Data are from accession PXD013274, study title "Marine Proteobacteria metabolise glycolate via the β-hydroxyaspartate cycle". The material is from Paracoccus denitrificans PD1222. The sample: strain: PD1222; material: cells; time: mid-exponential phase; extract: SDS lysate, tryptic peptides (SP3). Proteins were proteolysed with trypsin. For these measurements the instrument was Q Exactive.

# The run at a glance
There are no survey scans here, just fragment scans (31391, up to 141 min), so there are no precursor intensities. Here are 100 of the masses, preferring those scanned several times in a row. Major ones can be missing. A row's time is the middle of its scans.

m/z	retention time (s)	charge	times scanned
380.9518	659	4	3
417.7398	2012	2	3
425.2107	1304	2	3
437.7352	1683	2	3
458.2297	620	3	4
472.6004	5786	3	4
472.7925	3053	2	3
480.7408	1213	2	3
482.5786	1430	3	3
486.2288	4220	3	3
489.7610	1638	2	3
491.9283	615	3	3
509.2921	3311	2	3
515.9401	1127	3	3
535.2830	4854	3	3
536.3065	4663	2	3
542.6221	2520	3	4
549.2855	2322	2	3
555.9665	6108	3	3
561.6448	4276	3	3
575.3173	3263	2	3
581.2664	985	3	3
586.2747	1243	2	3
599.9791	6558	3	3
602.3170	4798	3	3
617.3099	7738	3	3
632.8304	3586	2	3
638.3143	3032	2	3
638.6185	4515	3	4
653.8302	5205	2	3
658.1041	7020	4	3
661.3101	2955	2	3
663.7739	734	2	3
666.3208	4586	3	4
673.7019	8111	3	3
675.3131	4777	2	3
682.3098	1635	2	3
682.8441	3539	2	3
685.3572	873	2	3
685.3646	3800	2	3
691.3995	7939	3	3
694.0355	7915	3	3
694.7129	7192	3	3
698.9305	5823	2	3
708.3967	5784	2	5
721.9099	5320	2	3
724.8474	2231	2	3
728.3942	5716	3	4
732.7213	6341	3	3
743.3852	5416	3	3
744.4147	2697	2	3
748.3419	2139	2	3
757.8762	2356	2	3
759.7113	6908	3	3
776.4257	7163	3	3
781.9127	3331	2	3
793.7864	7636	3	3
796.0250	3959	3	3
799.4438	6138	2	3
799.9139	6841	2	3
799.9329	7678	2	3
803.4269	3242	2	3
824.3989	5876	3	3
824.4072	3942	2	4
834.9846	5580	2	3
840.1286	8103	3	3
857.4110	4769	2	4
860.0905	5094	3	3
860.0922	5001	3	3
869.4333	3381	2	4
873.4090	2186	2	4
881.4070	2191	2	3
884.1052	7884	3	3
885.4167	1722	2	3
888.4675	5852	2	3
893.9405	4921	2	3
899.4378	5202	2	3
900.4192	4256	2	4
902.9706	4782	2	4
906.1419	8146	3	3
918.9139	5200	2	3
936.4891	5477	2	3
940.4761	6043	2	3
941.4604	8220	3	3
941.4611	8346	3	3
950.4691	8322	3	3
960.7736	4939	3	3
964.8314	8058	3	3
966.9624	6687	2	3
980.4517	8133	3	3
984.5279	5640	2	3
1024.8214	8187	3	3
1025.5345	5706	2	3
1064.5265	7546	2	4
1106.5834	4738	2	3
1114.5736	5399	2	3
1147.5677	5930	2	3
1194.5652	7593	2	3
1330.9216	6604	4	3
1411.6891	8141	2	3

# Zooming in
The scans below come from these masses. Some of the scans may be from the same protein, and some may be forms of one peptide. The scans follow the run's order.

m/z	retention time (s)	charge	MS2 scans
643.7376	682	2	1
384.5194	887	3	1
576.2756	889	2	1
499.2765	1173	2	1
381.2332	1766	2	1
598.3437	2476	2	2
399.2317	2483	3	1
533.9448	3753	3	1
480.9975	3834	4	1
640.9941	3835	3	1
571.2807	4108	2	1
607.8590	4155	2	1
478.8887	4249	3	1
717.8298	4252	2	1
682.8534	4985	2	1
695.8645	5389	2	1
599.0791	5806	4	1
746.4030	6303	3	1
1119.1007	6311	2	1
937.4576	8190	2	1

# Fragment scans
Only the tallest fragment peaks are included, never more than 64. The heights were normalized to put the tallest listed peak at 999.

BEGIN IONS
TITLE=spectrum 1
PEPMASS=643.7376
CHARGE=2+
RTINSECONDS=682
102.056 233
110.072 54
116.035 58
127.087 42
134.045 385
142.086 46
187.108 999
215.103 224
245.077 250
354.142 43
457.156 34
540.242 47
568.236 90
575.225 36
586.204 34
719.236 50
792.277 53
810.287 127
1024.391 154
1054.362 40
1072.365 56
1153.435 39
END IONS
Fragment ions: y1 +D = 134.045, y6 = 719.236, y9 +ESH = 1072.365, b2 +DV = 215.103, b5 +ESH = 568.236, b9 = 1024.391, b10 +E = 1153.435, y1-H2O = 116.035, y2-H2O = 245.077, y9-H2O = 1054.362, a2 = 187.108, a5 = 540.242, internal-ESH = 354.142, internal-PEDD = 457.156, internal-PEDDE = 586.204, imm E = 102.056, imm H = 110.072
First choice: DVESHPEDDED
ID confidence: strong

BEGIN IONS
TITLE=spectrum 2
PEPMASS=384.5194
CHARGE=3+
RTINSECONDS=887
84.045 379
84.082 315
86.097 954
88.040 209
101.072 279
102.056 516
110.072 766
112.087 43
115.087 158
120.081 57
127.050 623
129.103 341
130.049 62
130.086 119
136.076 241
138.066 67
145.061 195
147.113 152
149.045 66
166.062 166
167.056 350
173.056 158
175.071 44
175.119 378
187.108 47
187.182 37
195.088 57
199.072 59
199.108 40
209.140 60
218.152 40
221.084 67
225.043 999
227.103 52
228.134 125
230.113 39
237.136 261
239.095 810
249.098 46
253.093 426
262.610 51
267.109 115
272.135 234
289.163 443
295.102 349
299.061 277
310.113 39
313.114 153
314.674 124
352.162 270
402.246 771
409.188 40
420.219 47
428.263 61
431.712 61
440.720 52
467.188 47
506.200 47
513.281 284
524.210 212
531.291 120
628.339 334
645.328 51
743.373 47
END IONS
Fragment ions: y1 +R = 175.119, y2 +N = 289.163, y3 +L = 402.246, y4 +E = 531.291, y5 +P = 628.339, y5++ = 314.674, y6 +D = 743.373, y7++ +H = 440.720, b2 +GD = 173.056, b4 +VH = 409.188, b5 +D = 524.210, b5++ = 262.610, y2-NH3 = 272.135, y4-H2O = 513.281, y7-H2O++ = 431.712, b5-H2O = 506.200, a2 = 145.061, internal-DVH = 352.162, internal-DVHD = 467.188, imm E-H2O = 84.045, imm L/I = 86.097, imm D = 88.040, imm E = 102.056, imm H = 110.072, imm R-NH3 = 112.087
First choice: GDVHDPELNR
ID confidence: very strong

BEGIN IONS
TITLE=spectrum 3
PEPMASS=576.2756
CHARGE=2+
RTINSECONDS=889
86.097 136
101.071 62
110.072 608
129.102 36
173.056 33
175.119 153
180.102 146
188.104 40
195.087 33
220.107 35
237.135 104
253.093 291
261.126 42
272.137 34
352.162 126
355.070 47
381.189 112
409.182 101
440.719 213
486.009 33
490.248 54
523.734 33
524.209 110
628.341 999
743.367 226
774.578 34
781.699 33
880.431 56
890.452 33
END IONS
Same neutral mass as scan 2, in a different charge state and at about the same time. Shared peaks include scan 2's b2, b4, b5, y1, y5, y6 and y7++.
Fragment ions: y1 +R = 175.119, y5 = 628.341, y6 +D = 743.367, y7 +H = 880.431, y7++ = 440.719, y8++ +V = 490.248, b2 +GD = 173.056, b4 +VH = 409.182, b5 +D = 524.209, y2-NH3 = 272.137, a4 = 381.189, internal-VH = 237.135, internal-HD = 253.093, internal-DVH = 352.162, imm L/I = 86.097, imm H = 110.072
First choice: GDVHDPELNR
ID confidence: very strong

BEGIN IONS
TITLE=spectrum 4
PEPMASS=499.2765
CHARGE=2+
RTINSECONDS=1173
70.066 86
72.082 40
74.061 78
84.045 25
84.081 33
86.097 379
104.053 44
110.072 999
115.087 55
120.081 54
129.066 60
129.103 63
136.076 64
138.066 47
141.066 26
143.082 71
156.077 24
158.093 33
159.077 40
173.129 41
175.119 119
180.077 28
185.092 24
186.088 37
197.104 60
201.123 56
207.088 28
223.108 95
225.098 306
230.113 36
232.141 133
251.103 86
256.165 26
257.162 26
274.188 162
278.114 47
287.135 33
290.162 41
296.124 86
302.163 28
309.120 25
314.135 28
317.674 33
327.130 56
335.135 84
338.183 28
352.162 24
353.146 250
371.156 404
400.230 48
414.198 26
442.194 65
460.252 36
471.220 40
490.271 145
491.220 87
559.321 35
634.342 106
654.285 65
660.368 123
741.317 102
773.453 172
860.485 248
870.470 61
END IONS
Fragment ions: y1 +R = 175.119, y2 +V = 274.188, y4 +GE = 460.252, y5 +V = 559.321, y6 +T = 660.368, y7 +I = 773.453, y8 +S = 860.485, b2 +HS = 225.098, b3 +I = 338.183, y1-NH3 = 158.093, y2-NH3 = 257.162, b2-H2O = 207.088, a2 = 197.104, parent-H2O++ = 490.271, internal-SI-CO = 173.129, internal-SI = 201.123, imm V = 72.082, imm T = 74.061, imm E-H2O = 84.045, imm L/I = 86.097, imm H = 110.072
First choice: HSITVGEVR
ID confidence: very strong

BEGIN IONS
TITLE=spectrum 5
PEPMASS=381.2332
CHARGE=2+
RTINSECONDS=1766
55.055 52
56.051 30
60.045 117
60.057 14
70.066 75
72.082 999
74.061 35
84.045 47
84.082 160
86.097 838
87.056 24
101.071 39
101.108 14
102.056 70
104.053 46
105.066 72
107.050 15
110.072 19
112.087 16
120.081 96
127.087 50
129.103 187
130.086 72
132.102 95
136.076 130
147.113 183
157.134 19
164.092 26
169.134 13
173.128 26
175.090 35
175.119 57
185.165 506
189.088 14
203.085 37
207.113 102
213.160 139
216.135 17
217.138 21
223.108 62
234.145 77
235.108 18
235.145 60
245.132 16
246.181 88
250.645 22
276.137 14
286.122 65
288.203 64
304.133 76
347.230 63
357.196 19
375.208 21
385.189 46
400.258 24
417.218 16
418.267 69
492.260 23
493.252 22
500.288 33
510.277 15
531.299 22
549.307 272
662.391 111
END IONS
Fragment ions: y1 +K = 147.113, y2 +V = 246.181, y3 +T = 347.230, y4 +A = 418.267, y5 +M = 549.307, y6 +L = 662.391, b2 +VL = 213.160, y1-H2O = 129.103, y1-NH3 = 130.086, y4-H2O = 400.258, y5-H2O = 531.299, a2 = 185.165, internal-MA-CO = 175.090, internal-MA = 203.085, internal-LM-CO = 217.138, internal-LM = 245.132, internal-MAT-H2O = 286.122, internal-MAT = 304.133, internal-LMAT = 417.218, imm V = 72.082, imm T = 74.061, imm K-NH3 = 84.082, imm L/I = 86.097, imm K = 101.108, imm M = 104.053
First choice: VLMATVK
ID confidence: very strong

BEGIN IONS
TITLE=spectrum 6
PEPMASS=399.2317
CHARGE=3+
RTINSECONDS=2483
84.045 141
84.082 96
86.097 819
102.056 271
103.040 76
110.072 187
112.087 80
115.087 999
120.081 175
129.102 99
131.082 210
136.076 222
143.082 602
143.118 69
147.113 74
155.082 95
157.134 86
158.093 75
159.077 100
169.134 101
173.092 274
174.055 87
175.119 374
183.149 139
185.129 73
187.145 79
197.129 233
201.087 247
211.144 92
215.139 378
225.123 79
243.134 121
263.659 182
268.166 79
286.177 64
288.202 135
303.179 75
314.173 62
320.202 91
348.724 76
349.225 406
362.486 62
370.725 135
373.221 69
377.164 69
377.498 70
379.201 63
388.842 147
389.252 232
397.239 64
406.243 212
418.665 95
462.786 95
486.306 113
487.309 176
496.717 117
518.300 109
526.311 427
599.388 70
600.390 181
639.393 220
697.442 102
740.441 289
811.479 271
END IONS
Fragment ions: y1 +R = 175.119, y2 +L = 288.202, y3 +T = 389.252, y4 +H = 526.311, y4++ = 263.659, y5 +L = 639.393, y5++ = 320.202, y6 +T = 740.441, y6++ = 370.725, y7 +A = 811.479, y7++ = 406.243, y8++ +L = 462.786, b2 +AA = 143.082, y1-NH3 = 158.093, y7-H2O++ = 397.239, y9-H2O++ = 518.300, a2 = 115.087, internal-AT-H2O = 155.082, internal-LA-CO = 157.134, internal-AT = 173.092, internal-LA = 185.129, internal-TL-CO = 187.145, internal-TL-H2O = 197.129, internal-AE = 201.087, internal-TL = 215.139, internal-EL-H2O = 225.123, internal-EL = 243.134, internal-LAT-H2O = 268.166, internal-LAT = 286.177, internal-AEL = 314.173, imm E-H2O = 84.045, imm L/I = 86.097, imm E = 102.056, imm H = 110.072, imm R-NH3 = 112.087
First choice: AAELATLHTLR
ID confidence: very strong

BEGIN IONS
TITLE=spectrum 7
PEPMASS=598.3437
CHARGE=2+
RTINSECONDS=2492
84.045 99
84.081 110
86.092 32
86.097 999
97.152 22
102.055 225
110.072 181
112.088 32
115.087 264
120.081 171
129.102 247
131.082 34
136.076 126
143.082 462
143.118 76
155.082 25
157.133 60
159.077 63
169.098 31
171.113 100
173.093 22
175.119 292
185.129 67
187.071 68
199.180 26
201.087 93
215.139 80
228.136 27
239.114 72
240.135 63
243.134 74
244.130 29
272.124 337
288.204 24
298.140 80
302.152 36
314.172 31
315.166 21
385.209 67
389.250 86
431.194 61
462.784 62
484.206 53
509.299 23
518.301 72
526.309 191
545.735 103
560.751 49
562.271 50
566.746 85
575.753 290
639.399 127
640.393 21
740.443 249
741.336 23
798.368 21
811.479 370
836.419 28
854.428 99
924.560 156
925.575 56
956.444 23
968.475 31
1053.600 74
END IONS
Same neutral mass as scan 6, in a different charge state and at about the same time. Recurring here: that scan's y1, y2, y3, y4, y5, y6, y7 and y8++.
Fragment ions: y1 +R = 175.119, y2 +L = 288.204, y3 +T = 389.250, y4 +H = 526.309, y5 +L = 639.399, y6 +T = 740.443, y7 +A = 811.479, y8 +L = 924.560, y8++ = 462.784, y9 +E = 1053.600, b2 +AA = 143.082, b3 +E = 272.124, b4 +L = 385.209, y9-H2O++ = 518.301, a2 = 115.087, a3 = 244.130, internal-AT-H2O = 155.082, internal-LA-CO = 157.133, internal-AT = 173.093, internal-LA = 185.129, internal-AE = 201.087, internal-TL = 215.139, internal-HT = 239.114, internal-EL = 243.134, internal-AEL = 314.172, imm E-H2O = 84.045, imm L/I = 86.097, imm E = 102.055, imm H = 110.072, imm R-NH3 = 112.088
First choice: AAELATLHTLR
ID confidence: very strong

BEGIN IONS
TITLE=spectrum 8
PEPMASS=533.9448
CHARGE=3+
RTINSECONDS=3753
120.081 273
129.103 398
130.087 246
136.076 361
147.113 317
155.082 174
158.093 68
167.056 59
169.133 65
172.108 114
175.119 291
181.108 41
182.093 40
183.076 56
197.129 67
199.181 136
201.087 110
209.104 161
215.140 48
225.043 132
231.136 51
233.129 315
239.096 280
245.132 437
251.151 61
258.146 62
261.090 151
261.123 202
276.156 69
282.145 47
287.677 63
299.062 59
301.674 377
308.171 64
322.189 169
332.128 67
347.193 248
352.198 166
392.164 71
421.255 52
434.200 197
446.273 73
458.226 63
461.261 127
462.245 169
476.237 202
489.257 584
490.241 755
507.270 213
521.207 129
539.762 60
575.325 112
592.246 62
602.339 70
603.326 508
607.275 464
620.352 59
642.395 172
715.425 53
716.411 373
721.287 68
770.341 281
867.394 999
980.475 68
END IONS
Fragment ions: y1 +K = 147.113, y2 +E = 276.156, y3 +A = 347.193, y4 +E = 476.237, y5 +M = 607.275, y6 +Y = 770.341, y7 +P = 867.394, y7++ = 434.200, y8 +L = 980.475, b5 = 507.270, b6 +L = 620.352, y1-H2O = 129.103, y1-NH3 = 130.087, y2-H2O = 258.146, y4-H2O = 458.226, b2-H2O = 182.093, b2-NH3 = 183.076, b3-NH3 = 282.145, b4-H2O = 352.198, b5-H2O = 489.257, b5-NH3 = 490.241, b5-H2O++ = 245.132, b6-H2O = 602.339, b6-NH3 = 603.326, b6-H2O++ = 301.674, b7-H2O = 715.425, b7-NH3 = 716.411, a2 = 172.108, internal-AH-CO = 181.108, internal-EA = 201.087, internal-AH = 209.104, internal-PY-CO = 233.129, internal-HL = 251.151, internal-ME = 261.090, internal-PY = 261.123, internal-VAH = 308.171, internal-AHL = 322.189, internal-MEA = 332.128, internal-PYM = 392.164, internal-VAHL = 421.255, internal-PYME = 521.207, internal-PYMEA = 592.246, internal-PYMEAE = 721.287, imm Y = 136.076
First choice: QAVAHLLPYMEAEK
ID confidence: very strong

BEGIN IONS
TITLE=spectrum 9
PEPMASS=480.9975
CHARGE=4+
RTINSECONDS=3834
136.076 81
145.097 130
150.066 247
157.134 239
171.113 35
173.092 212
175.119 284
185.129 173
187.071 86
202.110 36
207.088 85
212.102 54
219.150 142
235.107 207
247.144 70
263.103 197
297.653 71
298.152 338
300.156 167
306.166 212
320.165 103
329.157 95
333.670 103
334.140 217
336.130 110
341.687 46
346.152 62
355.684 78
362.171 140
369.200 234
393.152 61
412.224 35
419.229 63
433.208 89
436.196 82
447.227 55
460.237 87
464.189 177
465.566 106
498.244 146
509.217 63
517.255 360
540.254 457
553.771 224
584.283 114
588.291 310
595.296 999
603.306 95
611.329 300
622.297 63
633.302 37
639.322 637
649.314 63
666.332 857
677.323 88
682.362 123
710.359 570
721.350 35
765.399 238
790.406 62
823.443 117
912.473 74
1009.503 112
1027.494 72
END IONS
Fragment ions: y1 +R = 175.119, y3 +GH = 369.200, y4 +E = 498.244, y5 +P = 595.296, y5++ = 298.152, y6 +A = 666.332, y6++ = 333.670, y7 +V = 765.399, y8 +F = 912.473, y9 +D = 1027.494, b3 +DGR = 329.157, b5 +PN = 540.254, b6 +V = 639.322, b6++ = 320.165, b7 +A = 710.359, b7++ = 355.684, b8 +L = 823.443, b8++ = 412.224, b10 +AD = 1009.503, y13-H2O++ = 682.362, b6-NH3 = 622.297, a6 = 611.329, internal-AL-CO = 157.134, internal-VA = 171.113, internal-AL = 185.129, internal-AD = 187.071, internal-PN = 212.102, internal-FV-CO = 219.150, internal-DF-CO = 235.107, internal-FV = 247.144, internal-DF = 263.103, internal-LAD = 300.156, internal-ADF = 334.140, internal-DFV = 362.171, internal-ADFV = 433.208, internal-LADF = 447.227
First choice: DGRPNVALADFVAPEGHR
ID confidence: very strong

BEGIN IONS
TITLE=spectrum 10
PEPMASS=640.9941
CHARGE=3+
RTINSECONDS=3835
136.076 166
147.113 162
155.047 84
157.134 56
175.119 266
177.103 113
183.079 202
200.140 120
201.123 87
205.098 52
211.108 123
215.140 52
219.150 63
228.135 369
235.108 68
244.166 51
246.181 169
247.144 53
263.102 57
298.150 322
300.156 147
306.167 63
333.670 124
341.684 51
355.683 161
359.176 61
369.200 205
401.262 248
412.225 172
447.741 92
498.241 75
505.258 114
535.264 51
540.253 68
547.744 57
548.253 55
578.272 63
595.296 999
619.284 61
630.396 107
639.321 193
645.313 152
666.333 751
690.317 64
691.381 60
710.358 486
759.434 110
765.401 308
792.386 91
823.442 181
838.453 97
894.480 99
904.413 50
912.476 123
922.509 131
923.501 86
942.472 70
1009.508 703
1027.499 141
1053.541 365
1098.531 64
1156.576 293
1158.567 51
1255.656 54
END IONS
Same neutral mass as scan 9, in a different charge state and at about the same time. Shared peaks include scan 9's y4, y5, y5++, y6, y6++, y7, y8 and y9.
Fragment ions: y1 +R = 175.119, y3 +GH = 369.200, y4 +E = 498.241, y5 +P = 595.296, y5++ = 298.150, y6 +A = 666.333, y6++ = 333.670, y7 +V = 765.401, y8 +F = 912.476, y9 +D = 1027.499, y10 +A = 1098.531, b5 = 540.253, b6 +V = 639.321, b7 +A = 710.358, b7++ = 355.683, b8 +L = 823.442, b8++ = 412.225, b9 +A = 894.480, b9++ = 447.741, b10 +D = 1009.508, b10++ = 505.258, b11 +F = 1156.576, y5-NH3 = 578.272, b2-H2O = 155.047, b4-NH3++ = 205.098, internal-FV-CO = 219.150, internal-DF-CO = 235.108, internal-FV = 247.144, internal-DF = 263.102, internal-LAD = 300.156
First choice: DGRPNVALADFVAPEGHR
ID confidence: very strong

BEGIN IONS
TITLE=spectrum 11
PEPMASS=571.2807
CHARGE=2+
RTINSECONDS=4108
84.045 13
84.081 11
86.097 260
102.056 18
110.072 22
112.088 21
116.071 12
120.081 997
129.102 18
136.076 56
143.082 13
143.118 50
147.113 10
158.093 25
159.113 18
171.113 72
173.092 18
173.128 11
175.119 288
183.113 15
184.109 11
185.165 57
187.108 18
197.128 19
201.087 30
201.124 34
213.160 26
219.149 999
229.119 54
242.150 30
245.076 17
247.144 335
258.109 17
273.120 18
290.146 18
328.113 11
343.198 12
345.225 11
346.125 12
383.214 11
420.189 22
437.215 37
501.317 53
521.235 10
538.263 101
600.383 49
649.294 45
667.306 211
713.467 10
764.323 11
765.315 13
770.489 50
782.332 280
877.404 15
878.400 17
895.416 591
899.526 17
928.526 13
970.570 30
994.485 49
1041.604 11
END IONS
Fragment ions: y1 +R = 175.119, y2 +D = 290.146, y3 +F = 437.215, y4 +T = 538.263, y5 +E = 667.306, y6 +D = 782.332, y7 +L = 895.416, y8 +V = 994.485, b2 +FV = 247.144, y1-NH3 = 158.093, y2-NH3 = 273.120, y3-NH3 = 420.189, y4-NH3 = 521.235, y5-H2O = 649.294, y6-H2O = 764.323, y7-H2O = 877.404, a2 = 219.149, internal-VL-CO = 185.165, internal-LD-CO = 201.124, internal-VL = 213.160, internal-LD = 229.119, internal-DE = 245.076, internal-DET-H2O = 328.113, internal-DET = 346.125, imm E-H2O = 84.045, imm L/I = 86.097, imm E = 102.056, imm R-NH3 = 112.088, imm F = 120.081, y7-H2O 13C = 878.400
First choice: FVLDETFDR
ID confidence: very strong
Looks chimeric with: VAAEGLVGVAVR, charge 2, m/z 570.84; its peaks: b2 = 171.113, b3 = 242.150, y3 = 345.225, y5 = 501.317, y6 = 600.383, y7 = 713.467, y8 = 770.489, y9 = 899.526, y10 = 970.570, y11 = 1041.604

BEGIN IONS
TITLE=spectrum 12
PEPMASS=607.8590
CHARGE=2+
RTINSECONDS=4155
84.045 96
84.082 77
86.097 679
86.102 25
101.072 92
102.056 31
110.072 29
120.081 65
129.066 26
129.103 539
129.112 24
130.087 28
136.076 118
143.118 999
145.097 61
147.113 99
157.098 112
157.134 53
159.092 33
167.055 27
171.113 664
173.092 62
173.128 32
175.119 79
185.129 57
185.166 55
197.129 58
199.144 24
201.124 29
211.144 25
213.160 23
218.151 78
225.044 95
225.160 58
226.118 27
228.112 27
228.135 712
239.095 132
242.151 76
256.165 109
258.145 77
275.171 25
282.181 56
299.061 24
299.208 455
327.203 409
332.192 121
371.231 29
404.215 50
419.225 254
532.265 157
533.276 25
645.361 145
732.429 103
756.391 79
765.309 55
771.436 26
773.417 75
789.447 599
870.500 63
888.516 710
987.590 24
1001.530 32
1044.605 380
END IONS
Fragment ions: y1 +K = 147.113, y2 +Q = 275.171, y3 +G = 332.192, y4 +S = 419.225, y7 +SLL = 732.429, y8 +G = 789.447, y9 +V = 888.516, y10 +V = 987.590, y11 +G = 1044.605, b2 +AV = 171.113, b3 +G = 228.135, b4 +V = 327.203, y1-H2O = 129.103, y1-NH3 = 130.087, y2-NH3 = 258.145, y8-H2O = 771.436, y9-H2O = 870.500, a2 = 143.118, a4 = 299.208, internal-VG = 157.098, internal-SL-CO = 173.128, internal-VV = 199.144, internal-SL = 201.124, internal-VGV = 256.165, internal-GSLL = 371.231, imm Q-NH3 = 84.045, imm K-NH3 = 84.082, imm L/I = 86.097, imm Q = 101.072
First choice: AVGVVGSLLSGQK
ID confidence: very strong
Looks chimeric with: TAEQDGYVALQLGAGEAK, charge 3, m/z 607.64; its peaks: b2 = 173.092, y2 = 218.151, y4 = 404.215, y7 = 645.361, b7 = 765.309, y8 = 773.417

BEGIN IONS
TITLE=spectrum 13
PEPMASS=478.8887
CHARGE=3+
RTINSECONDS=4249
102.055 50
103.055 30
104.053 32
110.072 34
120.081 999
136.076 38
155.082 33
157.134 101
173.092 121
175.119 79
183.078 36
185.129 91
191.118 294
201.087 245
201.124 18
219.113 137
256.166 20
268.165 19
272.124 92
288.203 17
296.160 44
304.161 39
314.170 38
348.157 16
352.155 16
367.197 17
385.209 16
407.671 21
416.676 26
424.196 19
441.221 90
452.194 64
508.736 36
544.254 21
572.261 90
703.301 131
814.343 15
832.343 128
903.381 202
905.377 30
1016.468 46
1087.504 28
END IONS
Fragment ions: y1 +R = 175.119, y2 +E = 304.161, y3 +H = 441.221, y4 +M = 572.261, y5 +M = 703.301, y5++ = 352.155, y6 +E = 832.343, y6++ = 416.676, y7 +A = 903.381, y7++ = 452.194, y8 +L = 1016.468, y8++ = 508.736, y9 +A = 1087.504, y9++ = 544.254, b2 +FA = 219.113, b3 +E = 348.157, y3-NH3 = 424.196, y6-H2O++ = 407.671, a2 = 191.118, internal-AL-CO = 157.134, internal-AE-CO = 173.092, internal-AE-H2O = 183.078, internal-AL = 185.129, internal-AE = 201.087, internal-ALA = 256.166, internal-AEA = 272.124, internal-EAL-H2O = 296.160, internal-EAL = 314.170, internal-AEAL = 385.209, imm E = 102.055, imm M = 104.053, imm H = 110.072, imm F = 120.081
First choice: FAEALAEMMHER
ID confidence: very strong

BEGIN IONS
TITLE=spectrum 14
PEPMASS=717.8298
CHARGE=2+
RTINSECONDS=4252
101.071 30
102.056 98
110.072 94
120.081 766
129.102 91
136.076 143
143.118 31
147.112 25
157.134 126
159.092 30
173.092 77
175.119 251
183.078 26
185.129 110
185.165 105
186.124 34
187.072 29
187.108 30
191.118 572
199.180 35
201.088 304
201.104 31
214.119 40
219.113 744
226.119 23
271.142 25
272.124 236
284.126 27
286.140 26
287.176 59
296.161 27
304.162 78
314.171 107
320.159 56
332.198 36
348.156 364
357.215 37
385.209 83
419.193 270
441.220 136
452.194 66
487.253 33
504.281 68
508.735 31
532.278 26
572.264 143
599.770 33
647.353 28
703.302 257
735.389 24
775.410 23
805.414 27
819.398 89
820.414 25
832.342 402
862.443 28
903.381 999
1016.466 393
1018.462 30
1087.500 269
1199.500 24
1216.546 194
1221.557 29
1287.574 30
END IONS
Same neutral mass as scan 13, at another charge and at about the same time. Shared peaks include scan 13's y4, y5, y6, y7, y7++, y8, y8++ and y9.
Fragment ions: y1 +R = 175.119, y2 +E = 304.162, y3 +H = 441.220, y4 +M = 572.264, y5 +M = 703.302, y6 +E = 832.342, y7 +A = 903.381, y7++ = 452.194, y8 +L = 1016.466, y8++ = 508.735, y9 +A = 1087.500, y10 +E = 1216.546, y11 +A = 1287.574, b2 +FA = 219.113, b3 +E = 348.156, b4 +A = 419.193, b5 +L = 532.278, y10-H2O++ = 599.770, b2-H2O = 201.104, a2 = 191.118, a3 = 320.159, a5 = 504.281, internal-AL-CO = 157.134, internal-AE-CO = 173.092, internal-AE-H2O = 183.078, internal-AL = 185.129, internal-AE = 201.088, internal-AEA = 272.124, internal-EAL-H2O = 296.161, internal-EAL = 314.171, internal-AEAL = 385.209, imm E = 102.056, imm H = 110.072, imm F = 120.081
First choice: FAEALAEMMHER
ID confidence: very strong
Looks chimeric with: DGLASPHANEAGGLSGAPLFDR, charge 3, m/z 718.02; its peaks: b3 = 286.140, y5 = 647.353, y7 = 775.410, y8 = 862.443

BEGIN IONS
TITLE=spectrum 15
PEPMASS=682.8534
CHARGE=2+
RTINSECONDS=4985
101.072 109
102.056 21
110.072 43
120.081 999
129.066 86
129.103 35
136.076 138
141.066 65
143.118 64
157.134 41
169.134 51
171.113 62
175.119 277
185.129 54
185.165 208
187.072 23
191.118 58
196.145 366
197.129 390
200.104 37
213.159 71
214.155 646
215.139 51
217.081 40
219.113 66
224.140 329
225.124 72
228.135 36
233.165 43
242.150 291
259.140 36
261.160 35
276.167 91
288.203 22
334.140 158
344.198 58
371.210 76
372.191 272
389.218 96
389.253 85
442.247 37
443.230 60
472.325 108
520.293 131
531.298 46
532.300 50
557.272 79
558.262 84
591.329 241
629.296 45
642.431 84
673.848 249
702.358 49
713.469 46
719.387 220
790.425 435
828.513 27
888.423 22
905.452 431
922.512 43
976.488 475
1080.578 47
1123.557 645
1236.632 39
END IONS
Fragment ions: y1 +R = 175.119, y2 +T = 276.167, y3 +L = 389.253, y4 +M = 520.293, y5 +A = 591.329, y6 +Q = 719.387, y7 +A = 790.425, y8 +D = 905.452, y9 +A = 976.488, y10 +F = 1123.557, y11 +L = 1236.632, b2 +QL = 242.150, b3 +F = 389.218, y2-NH3 = 259.140, y6-NH3 = 702.358, y8-NH3 = 888.423, b2-H2O = 224.140, b2-NH3 = 225.124, b3-H2O = 371.210, b3-NH3 = 372.191, b4-H2O = 442.247, b4-NH3 = 443.230, b5-H2O = 557.272, b5-NH3 = 558.262, b6-NH3 = 629.296, a1 = 101.072, a2 = 214.155, parent-H2O++ = 673.848, internal-AD = 187.072, internal-FA-CO = 191.118, internal-LT-H2O = 197.129, internal-AQ = 200.104, internal-LT = 215.139, internal-FA = 219.113, internal-LF-CO = 233.165, internal-LF = 261.160, internal-FAD = 334.140, imm F = 120.081
First choice: QLFADAQAMLTR
ID confidence: very strong

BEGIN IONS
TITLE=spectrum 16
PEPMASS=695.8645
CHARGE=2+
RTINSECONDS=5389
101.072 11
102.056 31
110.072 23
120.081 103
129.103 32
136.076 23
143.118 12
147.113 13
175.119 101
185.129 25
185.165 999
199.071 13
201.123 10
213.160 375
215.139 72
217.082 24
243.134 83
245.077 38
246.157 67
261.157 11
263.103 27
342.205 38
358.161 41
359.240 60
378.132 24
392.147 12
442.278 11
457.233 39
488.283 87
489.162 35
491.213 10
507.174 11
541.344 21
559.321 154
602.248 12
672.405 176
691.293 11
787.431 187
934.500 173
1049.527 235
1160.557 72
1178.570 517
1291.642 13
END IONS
Fragment ions: y1 +R = 175.119, y2 +A = 246.157, y3 +I = 359.240, y4 +E = 488.283, y5 +A = 559.321, y6 +L = 672.405, y7 +D = 787.431, y8 +F = 934.500, y9 +D = 1049.527, y10 +E = 1178.570, b2 +VI = 213.160, b3 +E = 342.205, b4 +D = 457.233, y10-H2O = 1160.557, a2 = 185.165, internal-LA = 185.129, internal-IE-CO = 215.139, internal-ED-CO = 217.082, internal-IE = 243.134, internal-ED = 245.077, internal-DF = 263.103, internal-IED = 358.161, internal-DFD = 378.132, internal-EDF = 392.147, internal-DFDL = 491.213, internal-EDFD = 507.174, imm E = 102.056, imm F = 120.081
First choice: VIEDFDLAEIAR
ID confidence: very strong

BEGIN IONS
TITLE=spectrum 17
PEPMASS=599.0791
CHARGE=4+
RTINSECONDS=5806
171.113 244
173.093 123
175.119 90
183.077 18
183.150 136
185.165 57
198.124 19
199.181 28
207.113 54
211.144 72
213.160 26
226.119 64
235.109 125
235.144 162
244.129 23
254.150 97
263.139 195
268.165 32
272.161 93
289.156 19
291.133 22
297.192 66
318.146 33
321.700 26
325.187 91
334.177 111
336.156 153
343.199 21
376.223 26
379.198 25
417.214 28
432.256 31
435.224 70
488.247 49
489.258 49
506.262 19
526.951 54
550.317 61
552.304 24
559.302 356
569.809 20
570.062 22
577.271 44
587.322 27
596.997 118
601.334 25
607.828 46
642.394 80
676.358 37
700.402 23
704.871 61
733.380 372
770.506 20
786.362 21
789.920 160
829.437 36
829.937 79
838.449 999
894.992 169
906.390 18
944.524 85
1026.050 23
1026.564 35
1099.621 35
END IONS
Fragment ions: y1 +R = 175.119, y7 = 770.506, y10 +AEE = 1099.621, y10++ = 550.317, y11++ +D = 607.828, y12++ +H = 676.358, y13++ +G = 704.871, y14++ +G = 733.380, y14+++ = 489.258, y15++ +L = 789.920, y15+++ = 526.951, y16++ +P = 838.449, y16+++ = 559.302, y17++ +L = 894.992, y17+++ = 596.997, y18++ +V = 944.524, y19++ +Y = 1026.050, b2 +VA = 171.113, b3 +T = 272.161, b4 +A = 343.199, b5 +Y = 506.262, y16-H2O++ = 829.437, y16-NH3++ = 829.937, b3-H2O = 254.150, b4-H2O = 325.187, b5-H2O = 488.247, b6-H2O = 587.322, b7-H2O = 700.402, internal-AT = 173.093, internal-LP-CO = 183.150, internal-VL-CO = 185.165, internal-AY-CO = 207.113, internal-LP = 211.144, internal-VL = 213.160, internal-ATA-H2O = 226.119, internal-AY = 235.109, internal-YV-CO = 235.144, internal-ATA = 244.129, internal-YV = 263.139, internal-PLG = 268.165, internal-TAY-H2O = 318.146, internal-AYV = 334.177, internal-TAY = 336.156, internal-YVL = 376.223, internal-TAYV = 435.224, internal-PLGGHD = 577.271
First choice: VATAYVLPLGGHDAEEALAALRR
ID confidence: very strong

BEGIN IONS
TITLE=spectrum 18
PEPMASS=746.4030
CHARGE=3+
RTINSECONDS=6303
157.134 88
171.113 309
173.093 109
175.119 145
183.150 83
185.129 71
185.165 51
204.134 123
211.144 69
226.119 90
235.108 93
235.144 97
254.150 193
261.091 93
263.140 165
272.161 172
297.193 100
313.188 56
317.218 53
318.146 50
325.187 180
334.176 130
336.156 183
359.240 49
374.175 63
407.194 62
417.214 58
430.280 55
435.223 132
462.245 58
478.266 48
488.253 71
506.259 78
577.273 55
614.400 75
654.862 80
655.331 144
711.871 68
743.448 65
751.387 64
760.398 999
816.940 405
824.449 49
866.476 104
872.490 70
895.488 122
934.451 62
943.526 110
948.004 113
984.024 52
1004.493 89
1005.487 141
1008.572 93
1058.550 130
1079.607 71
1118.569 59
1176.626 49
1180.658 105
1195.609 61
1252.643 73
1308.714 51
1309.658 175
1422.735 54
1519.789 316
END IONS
Compared with scan 17, this peptide measures about 156.10 Da lighter. Shared peaks include that scan's b2, b3, b5 and y1. Moved by the same mass, divided by the ion's charge: that scan's y7 to 614.400 (y6 here), y10 to 943.526 (y9 here), y14++ to 655.331 (y13++ here), y15++ to 711.871 (y14++ here), y16++ to 760.398 (y15++ here).
Fragment ions: y1 +R = 175.119, y3 +AL = 359.240, y4 +A = 430.280, y6 +AL = 614.400, y7 +E = 743.448, y8 +E = 872.490, y9 +A = 943.526, y10 +D = 1058.550, y11 +H = 1195.609, y13 +GG = 1309.658, y13++ = 655.331, y14 +L = 1422.735, y14++ = 711.871, y15 +P = 1519.789, y15++ = 760.398, y16++ +L = 816.940, y17++ +V = 866.476, y18++ +Y = 948.004, b2 +VA = 171.113, b3 +T = 272.161, b5 +AY = 506.259, y15-H2O++ = 751.387, b3-H2O = 254.150, b4-H2O = 325.187, b5-H2O = 488.253, a5 = 478.266, internal-AL-CO = 157.134, internal-AT = 173.093, internal-LP-CO = 183.150, internal-AL = 185.129, internal-LP = 211.144, internal-AY = 235.108, internal-YV-CO = 235.144, internal-YV = 263.140, internal-TAY-H2O = 318.146, internal-AYV = 334.176, internal-TAY = 336.156, internal-ATAY = 407.194, internal-TAYV = 435.223, internal-PLGGH = 462.245, internal-PLGGHD = 577.273
First choice: VATAYVLPLGGHDAEEALAALR
ID confidence: very strong

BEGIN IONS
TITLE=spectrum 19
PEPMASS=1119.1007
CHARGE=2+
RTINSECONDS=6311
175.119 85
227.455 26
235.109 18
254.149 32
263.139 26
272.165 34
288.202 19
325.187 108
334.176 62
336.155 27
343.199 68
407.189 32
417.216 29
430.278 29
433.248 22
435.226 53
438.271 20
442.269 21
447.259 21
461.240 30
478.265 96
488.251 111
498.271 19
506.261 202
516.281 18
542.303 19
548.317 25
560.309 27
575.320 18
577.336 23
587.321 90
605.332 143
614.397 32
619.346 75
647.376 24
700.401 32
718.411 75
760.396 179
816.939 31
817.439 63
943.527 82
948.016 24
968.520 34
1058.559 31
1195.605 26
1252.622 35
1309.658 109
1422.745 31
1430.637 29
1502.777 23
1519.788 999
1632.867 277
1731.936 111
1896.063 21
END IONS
Same neutral mass as scan 18, in a different charge state and at about the same time. The peaks in common include that scan's y10, y11, y13, y14, y15, y15++, y16++ and y18++.
Fragment ions: y1 +R = 175.119, y2 +L = 288.202, y4 +AA = 430.278, y6 +AL = 614.397, y9 +AEE = 943.527, y10 +D = 1058.559, y11 +H = 1195.605, y12 +G = 1252.622, y13 +G = 1309.658, y14 +L = 1422.745, y15 +P = 1519.788, y15++ = 760.396, y16 +L = 1632.867, y16++ = 816.939, y17 +V = 1731.936, y18++ +Y = 948.016, b3 +VAT = 272.165, b4 +A = 343.199, b5 +Y = 506.261, b6 +V = 605.332, b7 +L = 718.411, y15-NH3 = 1502.777, b3-H2O = 254.149, b4-H2O = 325.187, b5-H2O = 488.251, b6-H2O = 587.321, b7-H2O = 700.401, a5 = 478.265, a6 = 577.336, internal-AY = 235.109, internal-YV = 263.139, internal-AYV = 334.176, internal-TAY = 336.155, internal-TAYV = 435.226, internal-AYVL = 447.259
First choice: VATAYVLPLGGHDAEEALAALR
ID confidence: very strong

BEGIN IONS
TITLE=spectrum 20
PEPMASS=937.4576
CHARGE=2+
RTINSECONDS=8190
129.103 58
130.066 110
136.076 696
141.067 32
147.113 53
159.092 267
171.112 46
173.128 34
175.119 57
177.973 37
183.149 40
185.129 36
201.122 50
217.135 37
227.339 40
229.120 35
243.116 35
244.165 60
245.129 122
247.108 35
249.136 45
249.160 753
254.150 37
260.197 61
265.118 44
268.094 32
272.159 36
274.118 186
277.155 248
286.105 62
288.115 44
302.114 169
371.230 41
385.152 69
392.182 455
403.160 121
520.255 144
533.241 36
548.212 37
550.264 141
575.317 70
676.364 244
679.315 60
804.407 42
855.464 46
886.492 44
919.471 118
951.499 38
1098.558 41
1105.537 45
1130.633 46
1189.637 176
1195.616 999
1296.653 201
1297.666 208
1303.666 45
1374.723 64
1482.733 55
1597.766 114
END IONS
Fragment ions: y1 +K = 147.113, y2 +L = 260.197, y4 +WE = 575.317, y5 +T = 676.364, y7 +FQ = 951.499, y8 +F = 1098.558, y9 +P = 1195.616, y10 +T = 1296.653, y11 +W = 1482.733, y12 +D = 1597.766, b2 +YI = 277.155, b3 +D = 392.182, b5 +WT = 679.315, y1-H2O = 129.103, y3-H2O = 371.230, a2 = 249.160, internal-ID-CO = 201.122, internal-PF-CO = 217.135, internal-ID = 229.120, internal-PF = 245.129, internal-DW-CO = 274.118, internal-DW = 302.114, internal-DWT-H2O = 385.152, internal-DWT = 403.160, internal-PFFQ = 520.255, imm Y = 136.076, imm W = 159.092, y10 13C = 1297.666
First choice: YIDWTPFFQTWELK
ID confidence: very strong

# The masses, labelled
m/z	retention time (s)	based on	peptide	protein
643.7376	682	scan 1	DVESHPEDDED	rbfA
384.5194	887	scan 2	GDVHDPELNR	rbfA
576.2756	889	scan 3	GDVHDPELNR	rbfA
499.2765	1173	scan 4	HSITVGEVR	rbfA
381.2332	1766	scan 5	VLMATVK	Methionine synthase (A1B3D4)
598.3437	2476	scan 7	AAELATLHTLR	Methionine synthase (A1B3D4)
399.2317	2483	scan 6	AAELATLHTLR	Methionine synthase (A1B3D4)
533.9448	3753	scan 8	QAVAHLLPYMEAEK	Methionine synthase (A1B3D4)
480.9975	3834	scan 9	DGRPNVALADFVAPEGHR	Methionine synthase (A1B3D4)
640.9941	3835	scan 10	DGRPNVALADFVAPEGHR	Methionine synthase (A1B3D4)
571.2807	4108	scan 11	FVLDETFDR	rbfA
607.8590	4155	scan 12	AVGVVGSLLSGQK	Methionine synthase (A1B3D4)
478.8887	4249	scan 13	FAEALAEMMHER	Methionine synthase (A1B3D4)
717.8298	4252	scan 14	FAEALAEMMHER	Methionine synthase (A1B3D4)
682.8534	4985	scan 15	QLFADAQAMLTR	Methionine synthase (A1B3D4)
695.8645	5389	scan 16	VIEDFDLAEIAR	Methionine synthase (A1B3D4)
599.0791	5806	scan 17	VATAYVLPLGGHDAEEALAALRR	rbfA
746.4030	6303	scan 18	VATAYVLPLGGHDAEEALAALR	rbfA
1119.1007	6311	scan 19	VATAYVLPLGGHDAEEALAALR	rbfA
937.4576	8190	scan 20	YIDWTPFFQTWELK	Methionine synthase (A1B3D4)

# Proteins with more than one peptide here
- Scans 1, 2, 3, 4, 11, 17, 18 and 19: 6 peptides of Ribosome-binding factor A (rbfA, A1B5T9). These scans cover residues 34-52, 59-81, 104-112 and 128-138 of its 138 residues.
- Scans 5, 6, 7, 8, 9, 10, 12, 13, 14, 15, 16 and 20: 9 peptides of Methionine synthase (Pden_1935, A1B3D4). These scans cover residues 742-755, 767-773, 882-894, 951-976, 994-1005, 1039-1049, 1056-1073 and 1113-1124 of its 1250 residues.